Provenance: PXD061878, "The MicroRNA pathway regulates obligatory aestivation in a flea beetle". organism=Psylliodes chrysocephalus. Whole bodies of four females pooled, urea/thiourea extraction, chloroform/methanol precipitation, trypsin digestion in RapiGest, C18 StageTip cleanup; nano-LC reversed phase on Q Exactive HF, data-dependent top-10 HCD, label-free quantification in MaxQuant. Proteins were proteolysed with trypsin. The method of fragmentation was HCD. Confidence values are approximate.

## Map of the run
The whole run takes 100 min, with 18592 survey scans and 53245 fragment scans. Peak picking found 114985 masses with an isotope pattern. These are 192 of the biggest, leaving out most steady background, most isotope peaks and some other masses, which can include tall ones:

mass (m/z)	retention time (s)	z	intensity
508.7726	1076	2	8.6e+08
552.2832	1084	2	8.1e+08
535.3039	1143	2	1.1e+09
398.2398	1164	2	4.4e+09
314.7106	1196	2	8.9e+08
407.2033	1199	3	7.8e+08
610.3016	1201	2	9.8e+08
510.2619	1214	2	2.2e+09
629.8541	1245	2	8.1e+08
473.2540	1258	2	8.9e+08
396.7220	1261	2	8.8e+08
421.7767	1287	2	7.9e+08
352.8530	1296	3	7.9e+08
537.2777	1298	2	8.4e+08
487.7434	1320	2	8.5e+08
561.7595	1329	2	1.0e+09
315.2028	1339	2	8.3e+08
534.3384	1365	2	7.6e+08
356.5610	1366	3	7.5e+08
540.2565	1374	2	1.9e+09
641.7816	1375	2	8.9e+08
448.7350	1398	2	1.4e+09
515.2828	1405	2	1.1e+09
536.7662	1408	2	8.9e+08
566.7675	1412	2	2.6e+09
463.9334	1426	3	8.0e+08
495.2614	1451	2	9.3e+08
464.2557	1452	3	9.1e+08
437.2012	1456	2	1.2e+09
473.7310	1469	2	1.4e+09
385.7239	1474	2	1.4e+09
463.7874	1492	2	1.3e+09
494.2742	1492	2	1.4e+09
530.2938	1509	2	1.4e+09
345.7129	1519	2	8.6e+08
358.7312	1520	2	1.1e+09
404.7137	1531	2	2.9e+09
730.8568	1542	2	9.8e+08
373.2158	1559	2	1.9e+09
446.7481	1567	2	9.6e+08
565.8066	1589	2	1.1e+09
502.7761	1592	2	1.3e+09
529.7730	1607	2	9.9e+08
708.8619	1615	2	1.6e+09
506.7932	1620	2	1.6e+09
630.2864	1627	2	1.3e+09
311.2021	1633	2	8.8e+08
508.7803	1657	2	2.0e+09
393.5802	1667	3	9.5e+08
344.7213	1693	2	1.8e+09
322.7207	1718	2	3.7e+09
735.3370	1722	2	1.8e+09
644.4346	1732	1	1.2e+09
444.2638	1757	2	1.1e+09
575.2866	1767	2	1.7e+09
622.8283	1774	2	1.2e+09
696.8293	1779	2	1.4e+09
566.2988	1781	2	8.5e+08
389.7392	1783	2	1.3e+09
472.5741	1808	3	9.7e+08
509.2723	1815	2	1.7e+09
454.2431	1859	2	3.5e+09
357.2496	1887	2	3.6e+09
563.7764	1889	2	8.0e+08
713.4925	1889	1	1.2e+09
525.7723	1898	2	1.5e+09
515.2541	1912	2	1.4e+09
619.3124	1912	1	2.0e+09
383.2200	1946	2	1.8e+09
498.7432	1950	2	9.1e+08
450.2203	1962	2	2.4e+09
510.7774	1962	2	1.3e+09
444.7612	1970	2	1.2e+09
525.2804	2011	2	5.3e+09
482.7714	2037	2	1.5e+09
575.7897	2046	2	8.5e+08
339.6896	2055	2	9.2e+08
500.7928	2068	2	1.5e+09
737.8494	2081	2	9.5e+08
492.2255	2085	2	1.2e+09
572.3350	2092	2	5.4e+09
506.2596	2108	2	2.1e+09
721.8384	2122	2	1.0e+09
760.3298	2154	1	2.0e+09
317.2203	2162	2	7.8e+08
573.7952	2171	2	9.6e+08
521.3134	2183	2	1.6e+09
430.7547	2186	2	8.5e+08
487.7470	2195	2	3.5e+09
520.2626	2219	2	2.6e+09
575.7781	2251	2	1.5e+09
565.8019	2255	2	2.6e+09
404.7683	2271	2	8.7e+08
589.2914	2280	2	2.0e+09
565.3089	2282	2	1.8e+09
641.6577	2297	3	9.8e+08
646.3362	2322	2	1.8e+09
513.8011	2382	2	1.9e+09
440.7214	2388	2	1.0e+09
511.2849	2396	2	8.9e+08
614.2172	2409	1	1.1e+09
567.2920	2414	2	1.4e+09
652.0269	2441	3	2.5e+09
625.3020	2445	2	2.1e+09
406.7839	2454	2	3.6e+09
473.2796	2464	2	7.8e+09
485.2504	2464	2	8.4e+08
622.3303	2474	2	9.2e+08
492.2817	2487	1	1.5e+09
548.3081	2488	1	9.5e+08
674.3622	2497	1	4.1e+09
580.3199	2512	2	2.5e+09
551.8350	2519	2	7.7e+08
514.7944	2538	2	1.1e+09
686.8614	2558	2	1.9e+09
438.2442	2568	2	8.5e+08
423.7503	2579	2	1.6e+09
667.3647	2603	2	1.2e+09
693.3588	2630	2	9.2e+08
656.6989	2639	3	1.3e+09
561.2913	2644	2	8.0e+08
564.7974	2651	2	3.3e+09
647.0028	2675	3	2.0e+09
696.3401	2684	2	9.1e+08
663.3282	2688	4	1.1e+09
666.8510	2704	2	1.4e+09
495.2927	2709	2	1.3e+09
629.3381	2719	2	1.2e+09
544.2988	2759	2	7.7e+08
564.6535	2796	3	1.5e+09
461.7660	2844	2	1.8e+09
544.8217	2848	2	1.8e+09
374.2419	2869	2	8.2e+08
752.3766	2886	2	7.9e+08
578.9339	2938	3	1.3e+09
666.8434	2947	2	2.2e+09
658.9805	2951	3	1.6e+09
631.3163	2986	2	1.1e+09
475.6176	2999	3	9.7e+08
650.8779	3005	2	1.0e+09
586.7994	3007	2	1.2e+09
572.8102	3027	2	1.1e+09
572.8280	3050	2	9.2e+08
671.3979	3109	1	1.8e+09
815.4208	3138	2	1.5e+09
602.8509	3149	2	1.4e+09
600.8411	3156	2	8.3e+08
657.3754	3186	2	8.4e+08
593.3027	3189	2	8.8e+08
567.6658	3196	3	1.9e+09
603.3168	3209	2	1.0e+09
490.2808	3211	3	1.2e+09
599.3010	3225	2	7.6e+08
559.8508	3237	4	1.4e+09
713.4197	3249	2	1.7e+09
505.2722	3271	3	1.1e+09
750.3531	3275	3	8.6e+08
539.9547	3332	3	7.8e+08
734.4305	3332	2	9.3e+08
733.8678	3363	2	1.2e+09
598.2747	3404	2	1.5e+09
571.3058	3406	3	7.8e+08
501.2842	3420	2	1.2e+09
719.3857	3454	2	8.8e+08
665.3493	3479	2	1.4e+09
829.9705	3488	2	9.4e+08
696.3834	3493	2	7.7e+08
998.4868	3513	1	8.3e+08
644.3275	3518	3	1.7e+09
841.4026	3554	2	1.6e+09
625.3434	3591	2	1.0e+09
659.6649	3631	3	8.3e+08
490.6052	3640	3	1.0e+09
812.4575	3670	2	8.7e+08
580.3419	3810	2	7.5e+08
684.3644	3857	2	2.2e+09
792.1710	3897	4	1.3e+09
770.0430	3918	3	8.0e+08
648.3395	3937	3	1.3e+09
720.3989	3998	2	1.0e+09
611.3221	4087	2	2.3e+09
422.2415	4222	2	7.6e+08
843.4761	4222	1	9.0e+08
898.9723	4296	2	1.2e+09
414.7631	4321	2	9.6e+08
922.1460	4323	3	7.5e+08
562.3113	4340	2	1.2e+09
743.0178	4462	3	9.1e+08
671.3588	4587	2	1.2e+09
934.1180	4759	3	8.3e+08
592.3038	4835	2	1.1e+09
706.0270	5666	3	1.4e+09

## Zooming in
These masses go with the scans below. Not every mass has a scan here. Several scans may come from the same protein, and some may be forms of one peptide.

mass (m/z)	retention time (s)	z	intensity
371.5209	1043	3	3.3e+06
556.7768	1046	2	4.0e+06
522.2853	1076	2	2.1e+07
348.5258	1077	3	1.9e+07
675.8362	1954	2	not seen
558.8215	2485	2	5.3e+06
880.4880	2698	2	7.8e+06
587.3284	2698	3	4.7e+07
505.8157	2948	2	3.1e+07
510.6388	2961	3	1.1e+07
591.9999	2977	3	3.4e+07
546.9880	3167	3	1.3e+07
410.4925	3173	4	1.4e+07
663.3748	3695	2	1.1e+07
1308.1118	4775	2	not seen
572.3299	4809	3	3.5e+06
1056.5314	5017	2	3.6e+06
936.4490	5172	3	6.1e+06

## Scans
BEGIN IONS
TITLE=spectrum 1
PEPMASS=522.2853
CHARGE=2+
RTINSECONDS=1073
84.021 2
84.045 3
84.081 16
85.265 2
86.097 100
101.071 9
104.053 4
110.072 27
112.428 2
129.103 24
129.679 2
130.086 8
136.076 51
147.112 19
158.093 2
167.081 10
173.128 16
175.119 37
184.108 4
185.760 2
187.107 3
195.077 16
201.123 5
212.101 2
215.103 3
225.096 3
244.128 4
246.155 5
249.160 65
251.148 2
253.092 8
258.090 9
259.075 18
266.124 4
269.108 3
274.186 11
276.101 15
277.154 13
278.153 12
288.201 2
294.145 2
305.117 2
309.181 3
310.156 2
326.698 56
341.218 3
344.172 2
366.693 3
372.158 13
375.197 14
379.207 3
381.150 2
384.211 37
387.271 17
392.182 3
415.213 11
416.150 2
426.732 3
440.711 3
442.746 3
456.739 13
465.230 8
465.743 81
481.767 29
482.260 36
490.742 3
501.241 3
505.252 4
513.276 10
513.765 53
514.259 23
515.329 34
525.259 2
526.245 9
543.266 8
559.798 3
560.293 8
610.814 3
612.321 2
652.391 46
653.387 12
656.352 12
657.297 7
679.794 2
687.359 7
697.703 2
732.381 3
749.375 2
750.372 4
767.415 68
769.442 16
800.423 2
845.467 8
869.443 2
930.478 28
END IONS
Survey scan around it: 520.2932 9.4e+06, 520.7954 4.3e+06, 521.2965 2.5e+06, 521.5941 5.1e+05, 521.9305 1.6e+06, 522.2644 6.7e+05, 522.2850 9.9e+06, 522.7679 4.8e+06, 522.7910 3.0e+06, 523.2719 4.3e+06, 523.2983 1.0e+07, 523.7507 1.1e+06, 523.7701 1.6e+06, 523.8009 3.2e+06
Fragment assignments: y1 +R (175.12); y2 +V (274.19); y3 +L (387.27); y4 +Q (515.33); y5 +H (652.39); y5++ (326.70); y6 +D (767.42); y6++ (384.21); y7 +Y (930.48); y7++ (465.74); b2 +IY (277.15); b3 +D (392.18); b5 +HQ (657.30); b7 +LV (869.44); y1-NH3 (158.09); y7-H2O++ (456.74); a2 (249.16); prec-H2O++ (513.28); internal-DH-CO (225.10); internal-DH (253.09); internal-HQ (266.12); internal-QLV (341.22); internal-HQL (379.21); internal-DHQ (381.15); imm. Q-NH3 (84.05); imm. L/I (86.10); imm. Q (101.07); imm. H (110.07); imm. Y (136.08)
Peptide call: IYDHQLVR
How sure: 0.99
Protein: Ubiquitin-like domain-containing protein (PSYICH_LOCUS4333, A0A9P0GA22)

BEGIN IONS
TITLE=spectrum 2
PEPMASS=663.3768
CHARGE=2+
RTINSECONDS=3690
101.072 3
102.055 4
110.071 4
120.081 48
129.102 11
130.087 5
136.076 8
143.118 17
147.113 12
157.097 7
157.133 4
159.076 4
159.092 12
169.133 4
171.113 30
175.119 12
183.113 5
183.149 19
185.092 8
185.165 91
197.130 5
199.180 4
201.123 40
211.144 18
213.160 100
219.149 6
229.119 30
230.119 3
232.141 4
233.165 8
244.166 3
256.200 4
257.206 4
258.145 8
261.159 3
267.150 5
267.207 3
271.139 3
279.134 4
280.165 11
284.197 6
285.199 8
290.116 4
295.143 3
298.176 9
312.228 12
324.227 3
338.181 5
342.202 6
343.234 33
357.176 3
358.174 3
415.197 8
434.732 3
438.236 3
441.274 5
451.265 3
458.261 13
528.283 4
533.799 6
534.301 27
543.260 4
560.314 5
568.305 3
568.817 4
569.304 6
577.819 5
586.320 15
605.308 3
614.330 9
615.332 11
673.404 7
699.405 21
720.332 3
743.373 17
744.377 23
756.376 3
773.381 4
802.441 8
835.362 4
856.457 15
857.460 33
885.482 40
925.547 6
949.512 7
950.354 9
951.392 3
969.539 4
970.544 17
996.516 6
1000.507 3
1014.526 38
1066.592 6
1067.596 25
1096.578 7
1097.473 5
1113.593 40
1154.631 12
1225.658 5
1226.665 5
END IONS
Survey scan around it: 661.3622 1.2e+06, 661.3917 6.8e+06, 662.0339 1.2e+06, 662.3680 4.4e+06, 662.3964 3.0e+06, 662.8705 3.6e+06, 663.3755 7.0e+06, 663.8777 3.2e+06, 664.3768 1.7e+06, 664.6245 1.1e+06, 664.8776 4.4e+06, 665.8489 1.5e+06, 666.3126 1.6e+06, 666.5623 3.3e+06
Fragment assignments: y1 +K (147.11); y3 +PV (343.23); y4 +D (458.26); y5 +Q (586.32); y6 +L (699.41); y7 +W (885.48); y8 +E (1014.53); y9 +V (1113.59); b2 +VL (213.16); b3 +V (312.23); b4 +E (441.27); y1-H2O (129.10); y1-NH3 (130.09); y5-H2O (568.31); y7-NH3++ (434.73); y8-H2O (996.52); a2 (185.17); internal-LVE (342.20); internal-LQD (357.18); internal-VEW (415.20); internal-LVEW (528.28); imm. Q (101.07); imm. E (102.06); imm. W (159.09)
Peptide call: VLVEWLQDPVK
How sure: 0.99
Protein: Protein farnesyltransferase/geranylgeranyltransferase type-1 subunit alpha (PSYICH_LOCUS13924, A0A9P0GL21)

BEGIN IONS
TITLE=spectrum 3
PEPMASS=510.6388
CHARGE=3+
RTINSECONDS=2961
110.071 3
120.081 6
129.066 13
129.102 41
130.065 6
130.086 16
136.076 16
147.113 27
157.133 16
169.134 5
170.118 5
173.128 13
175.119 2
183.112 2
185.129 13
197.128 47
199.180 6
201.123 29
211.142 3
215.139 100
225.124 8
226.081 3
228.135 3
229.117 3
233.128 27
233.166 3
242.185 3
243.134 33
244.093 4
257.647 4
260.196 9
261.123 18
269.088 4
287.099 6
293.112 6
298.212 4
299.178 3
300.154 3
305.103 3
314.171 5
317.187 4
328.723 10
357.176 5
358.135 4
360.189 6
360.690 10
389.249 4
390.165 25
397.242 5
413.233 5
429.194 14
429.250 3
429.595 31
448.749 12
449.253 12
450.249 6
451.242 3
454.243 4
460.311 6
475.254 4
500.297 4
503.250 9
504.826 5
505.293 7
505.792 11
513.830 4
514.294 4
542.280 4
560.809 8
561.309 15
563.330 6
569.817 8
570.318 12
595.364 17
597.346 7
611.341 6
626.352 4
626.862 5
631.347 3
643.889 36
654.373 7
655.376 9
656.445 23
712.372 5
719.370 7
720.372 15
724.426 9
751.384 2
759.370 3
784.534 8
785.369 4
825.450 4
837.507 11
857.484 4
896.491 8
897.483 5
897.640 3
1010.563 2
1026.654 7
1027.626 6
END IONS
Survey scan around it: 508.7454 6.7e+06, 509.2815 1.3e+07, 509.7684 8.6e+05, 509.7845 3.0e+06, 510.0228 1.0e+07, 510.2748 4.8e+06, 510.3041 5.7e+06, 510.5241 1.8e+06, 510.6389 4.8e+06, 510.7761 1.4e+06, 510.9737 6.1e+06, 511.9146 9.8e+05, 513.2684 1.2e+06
Fragment assignments: y1 +K (147.11); y2 +I (260.20); y4 +SL (460.31); y6++ +PV (328.72); y7 +K (784.53); y9 +EI (1026.65); y9++ (513.83); y10++ +Y (595.36); y10+++ (397.24); y11++ +P (643.89); y11+++ (429.60); b2 +EI (243.13); b4 +PY (503.25); y1-H2O (129.10); y1-NH3 (130.09); y2-H2O (242.19); y9-H2O++ (504.83); b2-H2O (225.12); b10-H2O++ (569.82); b11-H2O++ (626.35); a2 (215.14); a4 (475.25); internal-PYE (390.17); internal-PYEIK (631.35); imm. Y (136.08); b10-H2O++ M+1 (570.32)
Peptide call: EIPYEIKPVSLIK isolated at M+1
How sure: 0.99
Protein: maleylacetoacetate isomerase (PSYICH_LOCUS11012, A0A9P0D2C6)

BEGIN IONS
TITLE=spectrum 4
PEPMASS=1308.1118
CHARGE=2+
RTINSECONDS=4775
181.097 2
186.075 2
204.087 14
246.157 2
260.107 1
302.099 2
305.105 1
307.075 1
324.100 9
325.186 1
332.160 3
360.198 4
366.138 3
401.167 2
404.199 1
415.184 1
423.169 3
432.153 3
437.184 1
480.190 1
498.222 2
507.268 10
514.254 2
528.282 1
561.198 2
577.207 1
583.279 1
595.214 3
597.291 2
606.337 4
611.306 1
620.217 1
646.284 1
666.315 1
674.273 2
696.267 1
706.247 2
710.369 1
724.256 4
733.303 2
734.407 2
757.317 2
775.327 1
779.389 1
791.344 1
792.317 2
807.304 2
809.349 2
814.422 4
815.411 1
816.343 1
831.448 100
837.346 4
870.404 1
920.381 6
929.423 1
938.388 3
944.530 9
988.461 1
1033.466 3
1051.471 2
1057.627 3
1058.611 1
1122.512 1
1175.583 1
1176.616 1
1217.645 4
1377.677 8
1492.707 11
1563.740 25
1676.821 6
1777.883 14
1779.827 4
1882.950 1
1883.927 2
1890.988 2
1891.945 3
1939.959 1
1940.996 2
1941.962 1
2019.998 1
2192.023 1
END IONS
Fragment assignments: y2 +AR (246.16); y3 +N (360.20); y4 +F (507.27); y5 +V (606.34); y7 +PQ (831.45); y8 +I (944.53); y9 +L (1057.63); y10 +C[+57.0215] (1217.65); y11 +C[+57.0215] (1377.68); y12 +D (1492.71); y13 +A (1563.74); y14 +I (1676.82); y15 +T (1777.88); y17 +EI (2020.00); y19 +GD (2192.02); b2 +YC[+57.0215] (324.10); b3 +V (423.17); b4 +G (480.19); b5 +D (595.21); b6 +E (724.26); b7 +I (837.35); b8 +T (938.39); b9 +I (1051.47); b10 +A (1122.51); y7-NH3 (814.42); b5-H2O (577.21); b6-H2O (706.25); b8-H2O (920.38); b9-H2O (1033.47); a6 (696.27); a7 (809.35); internal-C[+57.0215]V (260.11); internal-GDE (302.10); internal-PQV (325.19); internal-VGDE (401.17); internal-GDEI (415.18); internal-C[+57.0215]VGD (432.15)
Peptide call: YC[+57.0215]VGDEITIADC[+57.0215]C[+57.0215]LIPQVFNAR isolated at M+1
How sure: 0.99
Protein: maleylacetoacetate isomerase (PSYICH_LOCUS11012, A0A9P0D2C6)

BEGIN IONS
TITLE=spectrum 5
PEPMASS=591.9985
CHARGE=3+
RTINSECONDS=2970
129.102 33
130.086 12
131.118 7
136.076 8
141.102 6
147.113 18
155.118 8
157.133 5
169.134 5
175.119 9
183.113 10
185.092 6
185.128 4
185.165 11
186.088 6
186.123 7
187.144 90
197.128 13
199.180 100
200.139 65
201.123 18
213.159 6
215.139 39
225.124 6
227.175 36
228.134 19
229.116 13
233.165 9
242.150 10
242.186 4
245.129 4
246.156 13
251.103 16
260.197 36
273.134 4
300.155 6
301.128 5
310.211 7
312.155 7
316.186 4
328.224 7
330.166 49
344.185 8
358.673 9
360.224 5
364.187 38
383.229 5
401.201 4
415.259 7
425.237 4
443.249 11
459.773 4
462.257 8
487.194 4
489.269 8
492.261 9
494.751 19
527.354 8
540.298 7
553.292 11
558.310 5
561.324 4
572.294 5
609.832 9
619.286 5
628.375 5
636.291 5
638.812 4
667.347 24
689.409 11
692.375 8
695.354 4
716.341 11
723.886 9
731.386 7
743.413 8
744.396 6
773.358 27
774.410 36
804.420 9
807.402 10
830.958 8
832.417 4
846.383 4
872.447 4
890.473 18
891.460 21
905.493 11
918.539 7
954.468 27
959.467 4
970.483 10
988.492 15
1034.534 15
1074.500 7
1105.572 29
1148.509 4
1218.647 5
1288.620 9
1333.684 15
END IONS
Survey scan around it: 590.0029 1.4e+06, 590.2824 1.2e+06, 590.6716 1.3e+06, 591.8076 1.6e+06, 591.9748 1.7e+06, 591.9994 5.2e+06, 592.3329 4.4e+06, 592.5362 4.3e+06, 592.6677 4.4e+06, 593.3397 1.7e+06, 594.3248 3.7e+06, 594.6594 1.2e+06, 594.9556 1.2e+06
Fragment assignments: nothing assigned
Peptide call: not identified

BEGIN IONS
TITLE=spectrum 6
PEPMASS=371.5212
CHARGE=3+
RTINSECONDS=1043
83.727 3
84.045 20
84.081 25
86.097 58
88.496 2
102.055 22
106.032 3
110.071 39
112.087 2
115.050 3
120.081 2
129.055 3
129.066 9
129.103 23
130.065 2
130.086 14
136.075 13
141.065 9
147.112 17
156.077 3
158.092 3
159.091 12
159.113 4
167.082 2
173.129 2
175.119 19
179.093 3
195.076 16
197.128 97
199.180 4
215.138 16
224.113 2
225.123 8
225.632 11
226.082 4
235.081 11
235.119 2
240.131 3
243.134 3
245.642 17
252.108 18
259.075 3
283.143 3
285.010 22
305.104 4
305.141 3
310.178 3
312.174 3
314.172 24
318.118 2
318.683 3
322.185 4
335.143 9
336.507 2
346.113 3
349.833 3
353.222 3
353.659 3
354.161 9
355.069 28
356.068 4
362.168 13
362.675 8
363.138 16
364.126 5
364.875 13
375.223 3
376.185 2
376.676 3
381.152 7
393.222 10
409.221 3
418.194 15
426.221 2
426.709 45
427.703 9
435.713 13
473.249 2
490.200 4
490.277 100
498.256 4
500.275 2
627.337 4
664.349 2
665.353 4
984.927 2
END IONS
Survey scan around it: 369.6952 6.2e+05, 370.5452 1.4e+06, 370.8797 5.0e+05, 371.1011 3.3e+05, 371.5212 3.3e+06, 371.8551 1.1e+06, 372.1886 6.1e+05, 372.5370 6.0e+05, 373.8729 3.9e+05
Fragment assignments: y1 +R (175.12); y2 +F (322.19); y3 +A (393.22); y4 +P (490.28); y4++ (245.64); y5 +H (627.34); y5++ (314.17); y7++ +EN (435.71); b2 +EL (243.13); y1-NH3 (158.09); y4-NH3 (473.25); y6-NH3++ (362.68); y7-H2O++ (426.71); b2-H2O (225.12); b3-H2O (354.16); a1 (102.06); a2 (215.14); internal-NH-CO (224.11); internal-HP (235.12); internal-NH (252.11); internal-ENH-H2O (363.14); internal-ENH (381.15); imm. E-H2O (84.05); imm. L/I (86.10); imm. H (110.07); imm. R-NH3 (112.09); imm. F (120.08)
Peptide call: ELENHPAFR
How sure: 0.99
Protein: maleylacetoacetate isomerase (PSYICH_LOCUS11012, A0A9P0D2C6)

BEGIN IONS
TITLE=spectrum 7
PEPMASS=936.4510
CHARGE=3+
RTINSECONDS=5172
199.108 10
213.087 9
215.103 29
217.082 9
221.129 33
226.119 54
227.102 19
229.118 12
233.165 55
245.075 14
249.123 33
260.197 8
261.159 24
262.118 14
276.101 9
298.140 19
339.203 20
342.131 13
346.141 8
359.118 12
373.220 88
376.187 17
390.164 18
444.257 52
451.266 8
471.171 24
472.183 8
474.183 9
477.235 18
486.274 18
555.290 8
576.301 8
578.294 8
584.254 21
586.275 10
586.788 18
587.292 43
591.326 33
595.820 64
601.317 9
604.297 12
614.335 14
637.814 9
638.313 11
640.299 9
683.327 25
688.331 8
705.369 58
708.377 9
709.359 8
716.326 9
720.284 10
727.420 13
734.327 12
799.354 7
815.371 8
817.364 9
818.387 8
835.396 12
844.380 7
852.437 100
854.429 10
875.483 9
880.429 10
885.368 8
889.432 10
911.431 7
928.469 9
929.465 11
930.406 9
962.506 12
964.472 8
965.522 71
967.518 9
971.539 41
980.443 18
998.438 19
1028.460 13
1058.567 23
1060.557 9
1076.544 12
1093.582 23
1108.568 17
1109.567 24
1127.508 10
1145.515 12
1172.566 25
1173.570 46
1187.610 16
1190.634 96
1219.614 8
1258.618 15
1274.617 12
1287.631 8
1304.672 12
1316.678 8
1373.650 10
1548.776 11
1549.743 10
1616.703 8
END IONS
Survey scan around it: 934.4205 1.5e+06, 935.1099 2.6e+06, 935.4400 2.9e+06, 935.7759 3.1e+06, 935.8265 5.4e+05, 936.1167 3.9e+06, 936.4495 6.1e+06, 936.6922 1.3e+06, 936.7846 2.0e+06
Fragment assignments: nothing assigned
Peptide call: no confident match

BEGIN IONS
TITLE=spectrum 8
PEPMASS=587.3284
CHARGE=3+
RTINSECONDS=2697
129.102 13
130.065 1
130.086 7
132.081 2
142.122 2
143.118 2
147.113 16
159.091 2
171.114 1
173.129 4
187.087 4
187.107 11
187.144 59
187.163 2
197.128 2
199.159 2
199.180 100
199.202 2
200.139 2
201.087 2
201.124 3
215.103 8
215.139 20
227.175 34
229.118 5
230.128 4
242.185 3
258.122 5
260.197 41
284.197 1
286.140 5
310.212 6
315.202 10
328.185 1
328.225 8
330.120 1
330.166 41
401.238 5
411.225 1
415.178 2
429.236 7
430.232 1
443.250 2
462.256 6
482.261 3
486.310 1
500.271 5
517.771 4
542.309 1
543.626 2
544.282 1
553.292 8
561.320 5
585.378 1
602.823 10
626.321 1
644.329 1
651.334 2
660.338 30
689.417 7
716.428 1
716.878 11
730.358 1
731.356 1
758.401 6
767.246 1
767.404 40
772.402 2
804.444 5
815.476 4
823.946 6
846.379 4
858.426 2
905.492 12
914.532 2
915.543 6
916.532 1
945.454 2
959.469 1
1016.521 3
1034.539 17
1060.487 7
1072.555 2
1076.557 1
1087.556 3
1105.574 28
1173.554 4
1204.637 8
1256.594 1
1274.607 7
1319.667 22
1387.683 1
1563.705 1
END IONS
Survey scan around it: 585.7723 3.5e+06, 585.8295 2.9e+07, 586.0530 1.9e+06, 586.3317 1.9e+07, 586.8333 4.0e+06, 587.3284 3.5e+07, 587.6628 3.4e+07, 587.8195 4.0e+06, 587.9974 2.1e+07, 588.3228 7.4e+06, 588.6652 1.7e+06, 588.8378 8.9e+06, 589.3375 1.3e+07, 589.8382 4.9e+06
Fragment assignments: y1 +K (147.11); y2 +L (260.20); y4 +SD (462.26); y5 +V (561.32); y6 +K (689.42); y7 +D (804.44); y8 +T (905.49); y9 +E (1034.54); y9++ (517.77); y10 +A (1105.57); y10++ (553.29); y11 +V (1204.64); y11++ (602.82); y12 +D (1319.67); y12++ (660.34); y13++ +I (716.88); y14++ +T (767.40); y15++ +I (823.95); b2 +II (227.18); b3 +T (328.23); y1-H2O (129.10); y1-NH3 (130.09); y2-H2O (242.19); y9-H2O (1016.52); y10-H2O (1087.56); y10-H2O++ (544.28); y12-H2O++ (651.33); y14-H2O++ (758.40); b3-H2O (310.21); a2 (199.18); internal-VA-CO (143.12); internal-VA (171.11); internal-VS (187.11); internal-IT-CO (187.14); internal-IT-H2O (197.13); internal-AE (201.09); internal-ID-CO (201.12); internal-DV (215.10); internal-IT (215.14); internal-ID (229.12); internal-DVA (286.14); internal-KVS (315.20); internal-IDV (328.19); internal-TID (330.17); internal-TIDV (429.24); internal-DKVS (430.23); internal-ITID (443.25)
Peptide call: IITIDVAETDKVSDLK
How sure: 0.99
Protein: Ubiquitin-like domain-containing protein (PSYICH_LOCUS4333, A0A9P0GA22)

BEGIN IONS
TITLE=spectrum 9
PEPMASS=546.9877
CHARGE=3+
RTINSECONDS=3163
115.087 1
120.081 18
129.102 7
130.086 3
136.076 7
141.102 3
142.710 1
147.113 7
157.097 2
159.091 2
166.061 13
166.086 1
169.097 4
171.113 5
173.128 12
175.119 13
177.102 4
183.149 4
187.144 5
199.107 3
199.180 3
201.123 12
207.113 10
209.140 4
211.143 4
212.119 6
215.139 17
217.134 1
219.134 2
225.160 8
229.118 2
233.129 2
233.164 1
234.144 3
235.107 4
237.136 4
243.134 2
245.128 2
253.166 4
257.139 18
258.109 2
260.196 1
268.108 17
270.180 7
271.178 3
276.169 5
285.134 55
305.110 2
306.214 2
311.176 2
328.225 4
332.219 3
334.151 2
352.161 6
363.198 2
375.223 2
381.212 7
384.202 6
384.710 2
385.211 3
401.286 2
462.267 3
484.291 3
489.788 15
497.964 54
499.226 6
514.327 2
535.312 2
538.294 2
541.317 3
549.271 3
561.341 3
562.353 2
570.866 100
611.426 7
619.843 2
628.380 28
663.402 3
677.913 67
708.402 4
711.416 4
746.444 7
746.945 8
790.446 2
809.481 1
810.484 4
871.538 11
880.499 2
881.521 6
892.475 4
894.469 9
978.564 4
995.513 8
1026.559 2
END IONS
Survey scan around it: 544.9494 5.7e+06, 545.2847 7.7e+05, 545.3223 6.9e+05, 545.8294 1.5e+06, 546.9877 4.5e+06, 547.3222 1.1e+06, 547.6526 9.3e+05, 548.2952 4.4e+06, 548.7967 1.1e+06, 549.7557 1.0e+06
Fragment assignments: y1 +R (175.12); y3 +IL (401.29); y5 +PI (611.43); y5++ (306.21); y7 +PY (871.54); y8++ +R (514.33); y9++ +L (570.87); y10++ +D (628.38); y11++ +V (677.91); y12++ +H (746.44); y12+++ (497.96); b2 +FH (285.13); b3 +V (384.20); b4 +D (499.23); b6++ +LR (384.71); b10++ (619.84); y2-NH3 (271.18); y9-NH3++ (562.35); a2 (257.14); prec-NH3+++ (541.32); internal-PI-CO (183.15); internal-DL-CO (201.12); internal-HV-CO (209.14); internal-PI (211.14); internal-DL (229.12); internal-HV (237.14); internal-HVD (352.16); internal-VDLR (484.29); imm. F (120.08); imm. Y (136.08); y12++ M+1 (746.95)
Peptide call: FHVDLRPYPIILR
How sure: 0.99
Protein: maleylacetoacetate isomerase (PSYICH_LOCUS11012, A0A9P0D2C6)

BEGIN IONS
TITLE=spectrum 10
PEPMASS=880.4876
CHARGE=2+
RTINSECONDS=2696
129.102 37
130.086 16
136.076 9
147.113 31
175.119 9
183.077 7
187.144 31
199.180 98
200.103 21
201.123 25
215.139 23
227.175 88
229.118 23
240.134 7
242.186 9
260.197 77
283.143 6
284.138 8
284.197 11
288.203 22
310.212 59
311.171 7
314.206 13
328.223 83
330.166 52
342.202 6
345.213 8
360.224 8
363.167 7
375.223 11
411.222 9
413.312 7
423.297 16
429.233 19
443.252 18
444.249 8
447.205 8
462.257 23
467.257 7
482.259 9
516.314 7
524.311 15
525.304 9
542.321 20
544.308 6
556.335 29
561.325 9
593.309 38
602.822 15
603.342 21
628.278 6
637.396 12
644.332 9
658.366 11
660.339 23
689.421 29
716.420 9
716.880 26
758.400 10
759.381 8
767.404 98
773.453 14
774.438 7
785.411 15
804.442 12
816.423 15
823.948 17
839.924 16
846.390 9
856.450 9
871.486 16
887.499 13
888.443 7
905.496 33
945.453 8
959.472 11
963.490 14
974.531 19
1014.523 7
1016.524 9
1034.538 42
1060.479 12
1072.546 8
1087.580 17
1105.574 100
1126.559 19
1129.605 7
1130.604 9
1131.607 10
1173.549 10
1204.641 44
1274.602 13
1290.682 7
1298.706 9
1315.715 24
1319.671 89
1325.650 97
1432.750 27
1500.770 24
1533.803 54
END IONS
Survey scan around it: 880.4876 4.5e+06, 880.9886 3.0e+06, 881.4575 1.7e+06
Same neutral mass as scan 8, at another charge and at about the same time. The peaks in common include scan 8's y10, y11, y11++, y12, y12++, y13++, y14++ and y15++.
Fragment assignments: y1 +K (147.11); y2 +L (260.20); y3 +D (375.22); y4 +S (462.26); y5 +V (561.33); y6 +K (689.42); y7 +D (804.44); y8 +T (905.50); y9 +E (1034.54); y10 +A (1105.57); y11 +V (1204.64); y11++ (602.82); y12 +D (1319.67); y12++ (660.34); y13 +I (1432.75); y13++ (716.88); y14 +T (1533.80); y14++ (767.40); y15++ +I (823.95); b2 +II (227.18); b3 +T (328.22); b5 +ID (556.34); b14 (1500.77); y1-H2O (129.10); y1-NH3 (130.09); y2-H2O (242.19); y4-H2O (444.25); y9-H2O (1016.52); y14-H2O++ (758.40); b3-H2O (310.21); b4-H2O (423.30); b6-H2O (637.40); a2 (199.18); prec-H2O++ (871.49); internal-IT-CO (187.14); internal-ID-CO (201.12); internal-IT (215.14); internal-ID (229.12); internal-TID (330.17); internal-TIDV (429.23); internal-ITID (443.25)
Peptide call: IITIDVAETDKVSDLK
How sure: 0.99
Protein: Ubiquitin-like domain-containing protein (PSYICH_LOCUS4333, A0A9P0GA22)

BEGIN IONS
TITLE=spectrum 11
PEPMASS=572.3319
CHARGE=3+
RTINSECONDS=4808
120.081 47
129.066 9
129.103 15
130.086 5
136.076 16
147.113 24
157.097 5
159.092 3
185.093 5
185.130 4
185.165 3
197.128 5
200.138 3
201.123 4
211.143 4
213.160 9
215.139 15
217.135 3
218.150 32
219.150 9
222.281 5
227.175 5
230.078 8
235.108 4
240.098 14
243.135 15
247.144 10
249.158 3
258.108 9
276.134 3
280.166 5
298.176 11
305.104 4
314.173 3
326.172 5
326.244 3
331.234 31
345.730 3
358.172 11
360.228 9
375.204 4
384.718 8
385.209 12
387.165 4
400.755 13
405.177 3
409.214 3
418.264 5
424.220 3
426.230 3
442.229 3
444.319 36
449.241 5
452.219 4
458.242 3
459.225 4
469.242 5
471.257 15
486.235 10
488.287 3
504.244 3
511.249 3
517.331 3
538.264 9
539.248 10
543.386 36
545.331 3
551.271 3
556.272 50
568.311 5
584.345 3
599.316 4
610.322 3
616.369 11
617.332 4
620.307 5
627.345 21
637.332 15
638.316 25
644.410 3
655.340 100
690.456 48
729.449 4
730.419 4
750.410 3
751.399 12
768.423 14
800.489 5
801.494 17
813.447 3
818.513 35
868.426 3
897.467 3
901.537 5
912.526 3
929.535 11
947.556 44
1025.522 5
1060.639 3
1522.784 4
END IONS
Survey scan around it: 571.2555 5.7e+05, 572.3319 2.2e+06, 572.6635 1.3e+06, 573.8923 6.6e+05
Fragment assignments: y1 +K (147.11); y2 +A (218.15); y3 +L (331.23); y4 +L (444.32); y5 +V (543.39); y6 +F (690.46); y6++ (345.73); y7 +Q (818.51); y8 +E (947.56); y9 +L (1060.64); b2 +SP (185.09); b3 +L (298.18); b4 +S (385.21); b5 +G (442.23); b6 +N (556.27); b7 +V (655.34); b8 +L (768.42); b9 +E (897.47); b10 +Q (1025.52); y1-H2O (129.10); y1-NH3 (130.09); y2-H2O (200.14); y2-NH3 (201.12); y7-NH3 (801.49); b3-H2O (280.17); b5-H2O (424.22); b6-H2O (538.26); b6-NH3 (539.25); b7-H2O (637.33); b7-NH3 (638.32); b8-H2O (750.41); b8-NH3 (751.40); a2 (157.10); a7 (627.35); internal-LA (185.13); internal-VL-CO (185.17); internal-PL (211.14); internal-VL (213.16); internal-LE-CO (215.14); internal-FV-CO (219.15); internal-LL (227.18); internal-EQ-H2O (240.10); internal-LE (243.14); internal-FV (247.14); internal-EQ (258.11); internal-QF (276.13); internal-VLL (326.24); internal-SGNV (358.17); internal-FVL (360.23); internal-QFV (375.20); internal-EQF-H2O (387.17); internal-EQF (405.18); internal-PLSGN (469.24); internal-QFVL (488.29); internal-EQFV (504.24); internal-PLSGNV (568.31); imm. F (120.08)
Peptide call: SPLSGNVLEQFVLLAK
How sure: 0.99
Protein: PCI domain-containing protein (PSYICH_LOCUS15174, A0A9P0D6L5)

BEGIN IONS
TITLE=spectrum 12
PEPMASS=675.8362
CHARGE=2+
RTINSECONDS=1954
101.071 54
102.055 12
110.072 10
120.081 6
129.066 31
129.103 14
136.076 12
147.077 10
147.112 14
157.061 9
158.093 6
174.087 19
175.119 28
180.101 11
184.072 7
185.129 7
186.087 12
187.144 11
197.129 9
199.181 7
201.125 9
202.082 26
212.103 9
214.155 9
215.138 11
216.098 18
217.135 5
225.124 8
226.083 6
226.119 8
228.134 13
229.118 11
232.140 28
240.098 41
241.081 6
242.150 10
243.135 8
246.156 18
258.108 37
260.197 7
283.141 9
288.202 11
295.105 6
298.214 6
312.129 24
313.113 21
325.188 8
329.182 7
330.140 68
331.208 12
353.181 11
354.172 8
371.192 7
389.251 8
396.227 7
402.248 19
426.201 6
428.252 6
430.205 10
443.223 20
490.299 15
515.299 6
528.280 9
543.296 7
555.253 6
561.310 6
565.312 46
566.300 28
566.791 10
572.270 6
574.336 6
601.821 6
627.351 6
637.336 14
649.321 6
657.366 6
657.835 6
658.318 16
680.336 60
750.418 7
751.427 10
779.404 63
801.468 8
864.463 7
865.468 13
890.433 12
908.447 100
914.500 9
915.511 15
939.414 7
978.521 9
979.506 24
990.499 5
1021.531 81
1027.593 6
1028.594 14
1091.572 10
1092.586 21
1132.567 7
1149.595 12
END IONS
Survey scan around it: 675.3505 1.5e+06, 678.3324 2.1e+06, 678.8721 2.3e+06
Fragment assignments: y1 +R (175.12); y2 +G (232.14); y3 +V (331.21); y4 +A (402.25); y5 +Y (565.31); y6 +D (680.34); y7 +V (779.40); y8 +E (908.45); y9 +L (1021.53); y10 +Q (1149.60); b2 +NS (202.08); b3 +Q (330.14); b4 +L (443.22); b5 +E (572.27); y1-NH3 (158.09); y8-H2O (890.43); y10-NH3 (1132.57); y10-NH3++ (566.79); b2-H2O (184.07); b3-H2O (312.13); b3-NH3 (313.11); b4-NH3 (426.20); a2 (174.09); internal-EV-CO (201.13); internal-QL-CO (214.16); internal-LE-CO (215.14); internal-SQ (216.10); internal-LE-H2O (225.12); internal-AVG (228.13); internal-EV (229.12); internal-QL (242.15); internal-LE (243.14); internal-SQL (329.18); internal-QLE-H2O (353.18); internal-QLE (371.19); imm. Q (101.07); imm. E (102.06); imm. Y (136.08)
Peptide call: NSQLEVDYAVGR
How sure: 0.99
Protein: PCI domain-containing protein (PSYICH_LOCUS15174, A0A9P0D6L5)

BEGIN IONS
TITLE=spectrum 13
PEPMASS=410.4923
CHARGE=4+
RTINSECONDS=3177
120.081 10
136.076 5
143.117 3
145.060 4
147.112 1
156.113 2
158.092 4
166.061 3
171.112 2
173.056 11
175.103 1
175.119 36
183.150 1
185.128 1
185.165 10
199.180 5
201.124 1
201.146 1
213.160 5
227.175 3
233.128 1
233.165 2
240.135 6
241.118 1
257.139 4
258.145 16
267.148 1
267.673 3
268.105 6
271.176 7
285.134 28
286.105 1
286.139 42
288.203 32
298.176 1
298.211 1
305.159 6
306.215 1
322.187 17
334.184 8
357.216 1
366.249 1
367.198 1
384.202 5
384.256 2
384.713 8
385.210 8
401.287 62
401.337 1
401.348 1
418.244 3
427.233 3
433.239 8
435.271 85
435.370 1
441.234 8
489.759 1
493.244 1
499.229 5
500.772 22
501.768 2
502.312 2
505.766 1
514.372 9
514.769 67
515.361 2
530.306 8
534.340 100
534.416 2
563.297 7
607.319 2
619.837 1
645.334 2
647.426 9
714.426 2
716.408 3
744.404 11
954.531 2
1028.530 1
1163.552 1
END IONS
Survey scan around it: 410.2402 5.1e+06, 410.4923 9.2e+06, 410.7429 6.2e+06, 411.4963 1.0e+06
The same neutral mass as scan 9, in a different charge state and at about the same time. Recurring here: scan 9's b2, b3, b4, b6++, b10++, y1, y3 and y5++.
Fragment assignments: y1 +R (175.12); y2 +L (288.20); y3 +I (401.29); y3++ (201.15); y4 +I (514.37); y5++ +P (306.22); b2 +FH (285.13); b3 +V (384.20); b4 +D (499.23); b6++ +LR (384.71); b7++ +P (433.24); b8 +Y (1028.53); b8++ (514.77); b9++ +P (563.30); b10++ +I (619.84); y1-NH3 (158.09); y2-NH3 (271.18); y3-NH3 (384.26); b8-H2O++ (505.77); a2 (257.14); internal-II-CO (199.18); internal-II (227.18); internal-LRPY (530.31); imm. F (120.08); imm. Y (136.08)
Peptide call: FHVDLRPYPIILR
How sure: 0.99
Protein: maleylacetoacetate isomerase (PSYICH_LOCUS11012, A0A9P0D2C6)

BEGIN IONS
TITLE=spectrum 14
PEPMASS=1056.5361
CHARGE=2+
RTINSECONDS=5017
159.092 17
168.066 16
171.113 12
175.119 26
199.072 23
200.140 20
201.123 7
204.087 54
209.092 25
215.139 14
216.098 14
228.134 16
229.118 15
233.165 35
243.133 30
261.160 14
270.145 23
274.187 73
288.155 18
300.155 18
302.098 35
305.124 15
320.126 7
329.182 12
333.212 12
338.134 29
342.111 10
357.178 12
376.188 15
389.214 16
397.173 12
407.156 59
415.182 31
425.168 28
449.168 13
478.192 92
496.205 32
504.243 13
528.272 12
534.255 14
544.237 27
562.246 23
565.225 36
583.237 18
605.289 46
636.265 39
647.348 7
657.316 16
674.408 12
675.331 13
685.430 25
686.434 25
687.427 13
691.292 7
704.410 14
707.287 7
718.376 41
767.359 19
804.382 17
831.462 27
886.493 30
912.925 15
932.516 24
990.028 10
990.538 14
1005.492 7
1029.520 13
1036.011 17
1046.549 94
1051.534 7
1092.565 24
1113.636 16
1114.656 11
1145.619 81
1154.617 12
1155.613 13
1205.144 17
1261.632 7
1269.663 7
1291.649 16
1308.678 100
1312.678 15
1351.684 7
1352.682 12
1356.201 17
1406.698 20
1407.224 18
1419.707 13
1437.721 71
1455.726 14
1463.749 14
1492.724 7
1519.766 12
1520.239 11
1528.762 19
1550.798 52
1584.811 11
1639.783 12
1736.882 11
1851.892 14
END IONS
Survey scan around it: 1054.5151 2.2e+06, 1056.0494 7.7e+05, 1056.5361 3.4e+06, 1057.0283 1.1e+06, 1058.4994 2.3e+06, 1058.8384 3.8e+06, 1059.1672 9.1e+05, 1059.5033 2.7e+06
Fragment assignments: y1 +R (175.12); y2 +V (274.19); y3 +D (389.21); y4 +D (504.24); y5 +T (605.29); y6 +L (718.38); y7 +L (831.46); y8 +T (932.52); y9 +N (1046.55); y10 +V (1145.62); y11 +Y (1308.68); y12 +E (1437.72); y13 +L (1550.80); y15 +GE (1736.88); y16 +D (1851.89); b2 +LF (261.16); b3 +D (376.19); b5 +GE (562.25); b6 +L (675.33); b7 +E (804.38); y9-NH3 (1029.52); y11-NH3 (1291.65); y12-H2O (1419.71); b5-H2O (544.24); b6-H2O (657.32); a2 (233.17); a5 (534.26); internal-GEL (300.16); internal-DGE (302.10); internal-FDG (320.13); internal-NTL (329.18); internal-DGEL (415.18); internal-FDGE (449.17)
Peptide call: LFDGELEYVNTLLTDDVR
How sure: 0.90
Protein: Protein farnesyltransferase/geranylgeranyltransferase type-1 subunit alpha (PSYICH_LOCUS13924, A0A9P0GL21)

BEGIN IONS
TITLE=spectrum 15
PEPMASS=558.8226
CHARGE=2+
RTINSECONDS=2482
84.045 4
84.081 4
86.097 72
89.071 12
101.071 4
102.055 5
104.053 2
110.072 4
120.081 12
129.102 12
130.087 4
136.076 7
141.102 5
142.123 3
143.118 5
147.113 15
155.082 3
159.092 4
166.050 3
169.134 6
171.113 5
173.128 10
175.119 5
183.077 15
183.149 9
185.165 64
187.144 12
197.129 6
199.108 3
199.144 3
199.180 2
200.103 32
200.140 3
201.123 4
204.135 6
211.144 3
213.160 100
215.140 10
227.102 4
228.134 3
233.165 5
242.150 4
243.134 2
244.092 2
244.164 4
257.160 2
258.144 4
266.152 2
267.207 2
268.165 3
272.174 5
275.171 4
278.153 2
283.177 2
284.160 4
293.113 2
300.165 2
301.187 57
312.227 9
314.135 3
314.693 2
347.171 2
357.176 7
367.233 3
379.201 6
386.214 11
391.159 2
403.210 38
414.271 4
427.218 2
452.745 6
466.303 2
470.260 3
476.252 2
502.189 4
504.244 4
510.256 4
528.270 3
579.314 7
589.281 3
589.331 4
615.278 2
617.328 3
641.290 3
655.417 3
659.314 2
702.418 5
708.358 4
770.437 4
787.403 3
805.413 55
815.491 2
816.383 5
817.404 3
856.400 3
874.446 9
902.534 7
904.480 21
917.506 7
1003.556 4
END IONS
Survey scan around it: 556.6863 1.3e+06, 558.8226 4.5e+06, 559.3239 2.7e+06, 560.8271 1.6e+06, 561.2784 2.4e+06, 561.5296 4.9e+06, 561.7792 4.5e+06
Fragment assignments: y1 +K (147.11); y2 +M (278.15); y3 +T (379.20); y5 +SL (579.31); y6 +E (708.36); y7 +P (805.41); y7++ (403.21); y8 +V (904.48); y8++ (452.75); y9 +V (1003.56); b2 +IV (213.16); b3 +V (312.23); y1-H2O (129.10); y1-NH3 (130.09); y7-H2O (787.40); a2 (185.17); internal-VP-CO (169.13); internal-SL-CO (173.13); internal-LT-CO (187.14); internal-VP (197.13); internal-PE-CO (199.11); internal-VV (199.14); internal-SL (201.12); internal-LT (215.14); internal-PE (227.10); internal-PES (314.14); internal-PESL (427.22); internal-PESLT (528.27); imm. E-H2O (84.05); imm. K-NH3 (84.08); imm. L/I (86.10); imm. E (102.06); imm. M (104.05)
Peptide call: IVVPESLTMK
How sure: 0.99
Protein: DUF1279 domain-containing protein (PSYICH_LOCUS3453, A0A9P0CKF9)

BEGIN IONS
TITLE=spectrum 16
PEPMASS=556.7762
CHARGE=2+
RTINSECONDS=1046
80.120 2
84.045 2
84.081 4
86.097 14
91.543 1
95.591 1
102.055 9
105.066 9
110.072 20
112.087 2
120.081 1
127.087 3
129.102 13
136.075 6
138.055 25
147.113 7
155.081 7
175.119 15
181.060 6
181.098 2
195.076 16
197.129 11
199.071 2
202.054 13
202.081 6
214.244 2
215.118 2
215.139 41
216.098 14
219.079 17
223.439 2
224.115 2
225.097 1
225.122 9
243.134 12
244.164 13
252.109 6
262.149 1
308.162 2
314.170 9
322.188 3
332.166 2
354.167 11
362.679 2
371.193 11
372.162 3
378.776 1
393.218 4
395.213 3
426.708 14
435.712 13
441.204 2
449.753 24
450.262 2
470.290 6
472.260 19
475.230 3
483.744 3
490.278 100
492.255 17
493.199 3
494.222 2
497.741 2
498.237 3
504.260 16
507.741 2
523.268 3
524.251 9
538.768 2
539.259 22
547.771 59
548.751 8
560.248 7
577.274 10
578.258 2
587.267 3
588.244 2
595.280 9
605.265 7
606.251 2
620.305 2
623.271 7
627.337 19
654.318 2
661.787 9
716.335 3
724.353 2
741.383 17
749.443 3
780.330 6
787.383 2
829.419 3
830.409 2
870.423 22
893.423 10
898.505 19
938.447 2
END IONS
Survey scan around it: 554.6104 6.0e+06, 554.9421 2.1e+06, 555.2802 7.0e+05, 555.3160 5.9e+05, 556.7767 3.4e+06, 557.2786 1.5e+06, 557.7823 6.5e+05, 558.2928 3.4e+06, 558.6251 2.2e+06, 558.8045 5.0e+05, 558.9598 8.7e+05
Same neutral mass as scan 6, in a different charge state and at about the same time. The peaks in common include scan 6's b2, y1, y2, y3, y4, y5, y5++ and y7++.
Fragment assignments: y1 +R (175.12); y2 +F (322.19); y3 +A (393.22); y4 +P (490.28); y5 +H (627.34); y5++ (314.17); y6 +N (741.38); y6++ (371.19); y7 +E (870.42); y7++ (435.71); y8++ +L (492.26); b2 +EL (243.13); b5 +ENH (623.27); b8 +PAF (938.45); y6-NH3 (724.35); y6-NH3++ (362.68); y7-H2O++ (426.71); y8-NH3++ (483.74); b2-H2O (225.12); b3-H2O (354.17); b5-H2O (605.27); b5-NH3 (606.25); a1 (102.06); a2 (215.14); a5 (595.28); prec-H2O++ (547.77); internal-NH-CO (224.12); internal-NH (252.11); imm. E-H2O (84.05); imm. L/I (86.10); imm. H (110.07); imm. R-NH3 (112.09); imm. F (120.08)
Peptide call: ELENHPAFR
How sure: 0.99
Protein: maleylacetoacetate isomerase (PSYICH_LOCUS11012, A0A9P0D2C6)

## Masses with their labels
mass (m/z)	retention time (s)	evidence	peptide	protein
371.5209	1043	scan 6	ELENHPAFR	maleylacetoacetate isomerase (A0A9P0D2C6)
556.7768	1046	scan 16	ELENHPAFR	maleylacetoacetate isomerase (A0A9P0D2C6)
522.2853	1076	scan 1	IYDHQLVR	Ubiquitin-like domain-containing protein (A0A9P0GA22)
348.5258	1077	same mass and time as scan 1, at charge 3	IYDHQLVR	Ubiquitin-like domain-containing protein (A0A9P0GA22)
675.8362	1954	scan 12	NSQLEVDYAVGR	PCI domain-containing protein (A0A9P0D6L5)
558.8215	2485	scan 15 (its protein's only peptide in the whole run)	IVVPESLTMK	DUF1279 domain-containing protein (A0A9P0CKF9) (rests on one peptide)
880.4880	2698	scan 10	IITIDVAETDKVSDLK	Ubiquitin-like domain-containing protein (A0A9P0GA22)
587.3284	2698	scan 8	IITIDVAETDKVSDLK	Ubiquitin-like domain-containing protein (A0A9P0GA22)
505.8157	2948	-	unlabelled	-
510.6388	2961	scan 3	EIPYEIKPVSLIK isolated at M+1	maleylacetoacetate isomerase (A0A9P0D2C6)
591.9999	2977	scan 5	unlabelled	-
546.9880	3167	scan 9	FHVDLRPYPIILR	maleylacetoacetate isomerase (A0A9P0D2C6)
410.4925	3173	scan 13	FHVDLRPYPIILR	maleylacetoacetate isomerase (A0A9P0D2C6)
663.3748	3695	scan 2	VLVEWLQDPVK	Protein farnesyltransferase/geranylgeranyltransferase type-1 subunit alpha (A0A9P0GL21)
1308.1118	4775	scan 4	YC[+57.0215]VGDEITIADC[+57.0215]C[+57.0215]LIPQVFNAR isolated at M+1	maleylacetoacetate isomerase (A0A9P0D2C6)
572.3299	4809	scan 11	SPLSGNVLEQFVLLAK	PCI domain-containing protein (A0A9P0D6L5)
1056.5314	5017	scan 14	LFDGELEYVNTLLTDDVR	Protein farnesyltransferase/geranylgeranyltransferase type-1 subunit alpha (A0A9P0GL21)
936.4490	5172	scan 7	unlabelled	-

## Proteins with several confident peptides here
- Scans 1, 8 and 10: 2 peptides of Ubiquitin-like domain-containing protein (PSYICH_LOCUS4333, A0A9P0GA22). These scans cover residues 13-28 and 31-38 of its 74 residues.
- Scans 2 and 14: 2 peptides of Protein farnesyltransferase/geranylgeranyltransferase type-1 subunit alpha (PSYICH_LOCUS13924, A0A9P0GL21). These scans cover residues 126-136 and 167-184 of its 332 residues.
- Scans 3, 4, 6, 9, 13 and 16: 4 peptides of maleylacetoacetate isomerase (PSYICH_LOCUS11012, A0A9P0D2C6). These scans cover residues 38-50, 163-184, 186-198 and 202-210 of its 226 residues.
- Scans 11 and 12: 2 peptides of PCI domain-containing protein (PSYICH_LOCUS15174, A0A9P0D6L5). These scans cover residues 6-21 and 149-160 of its 262 residues.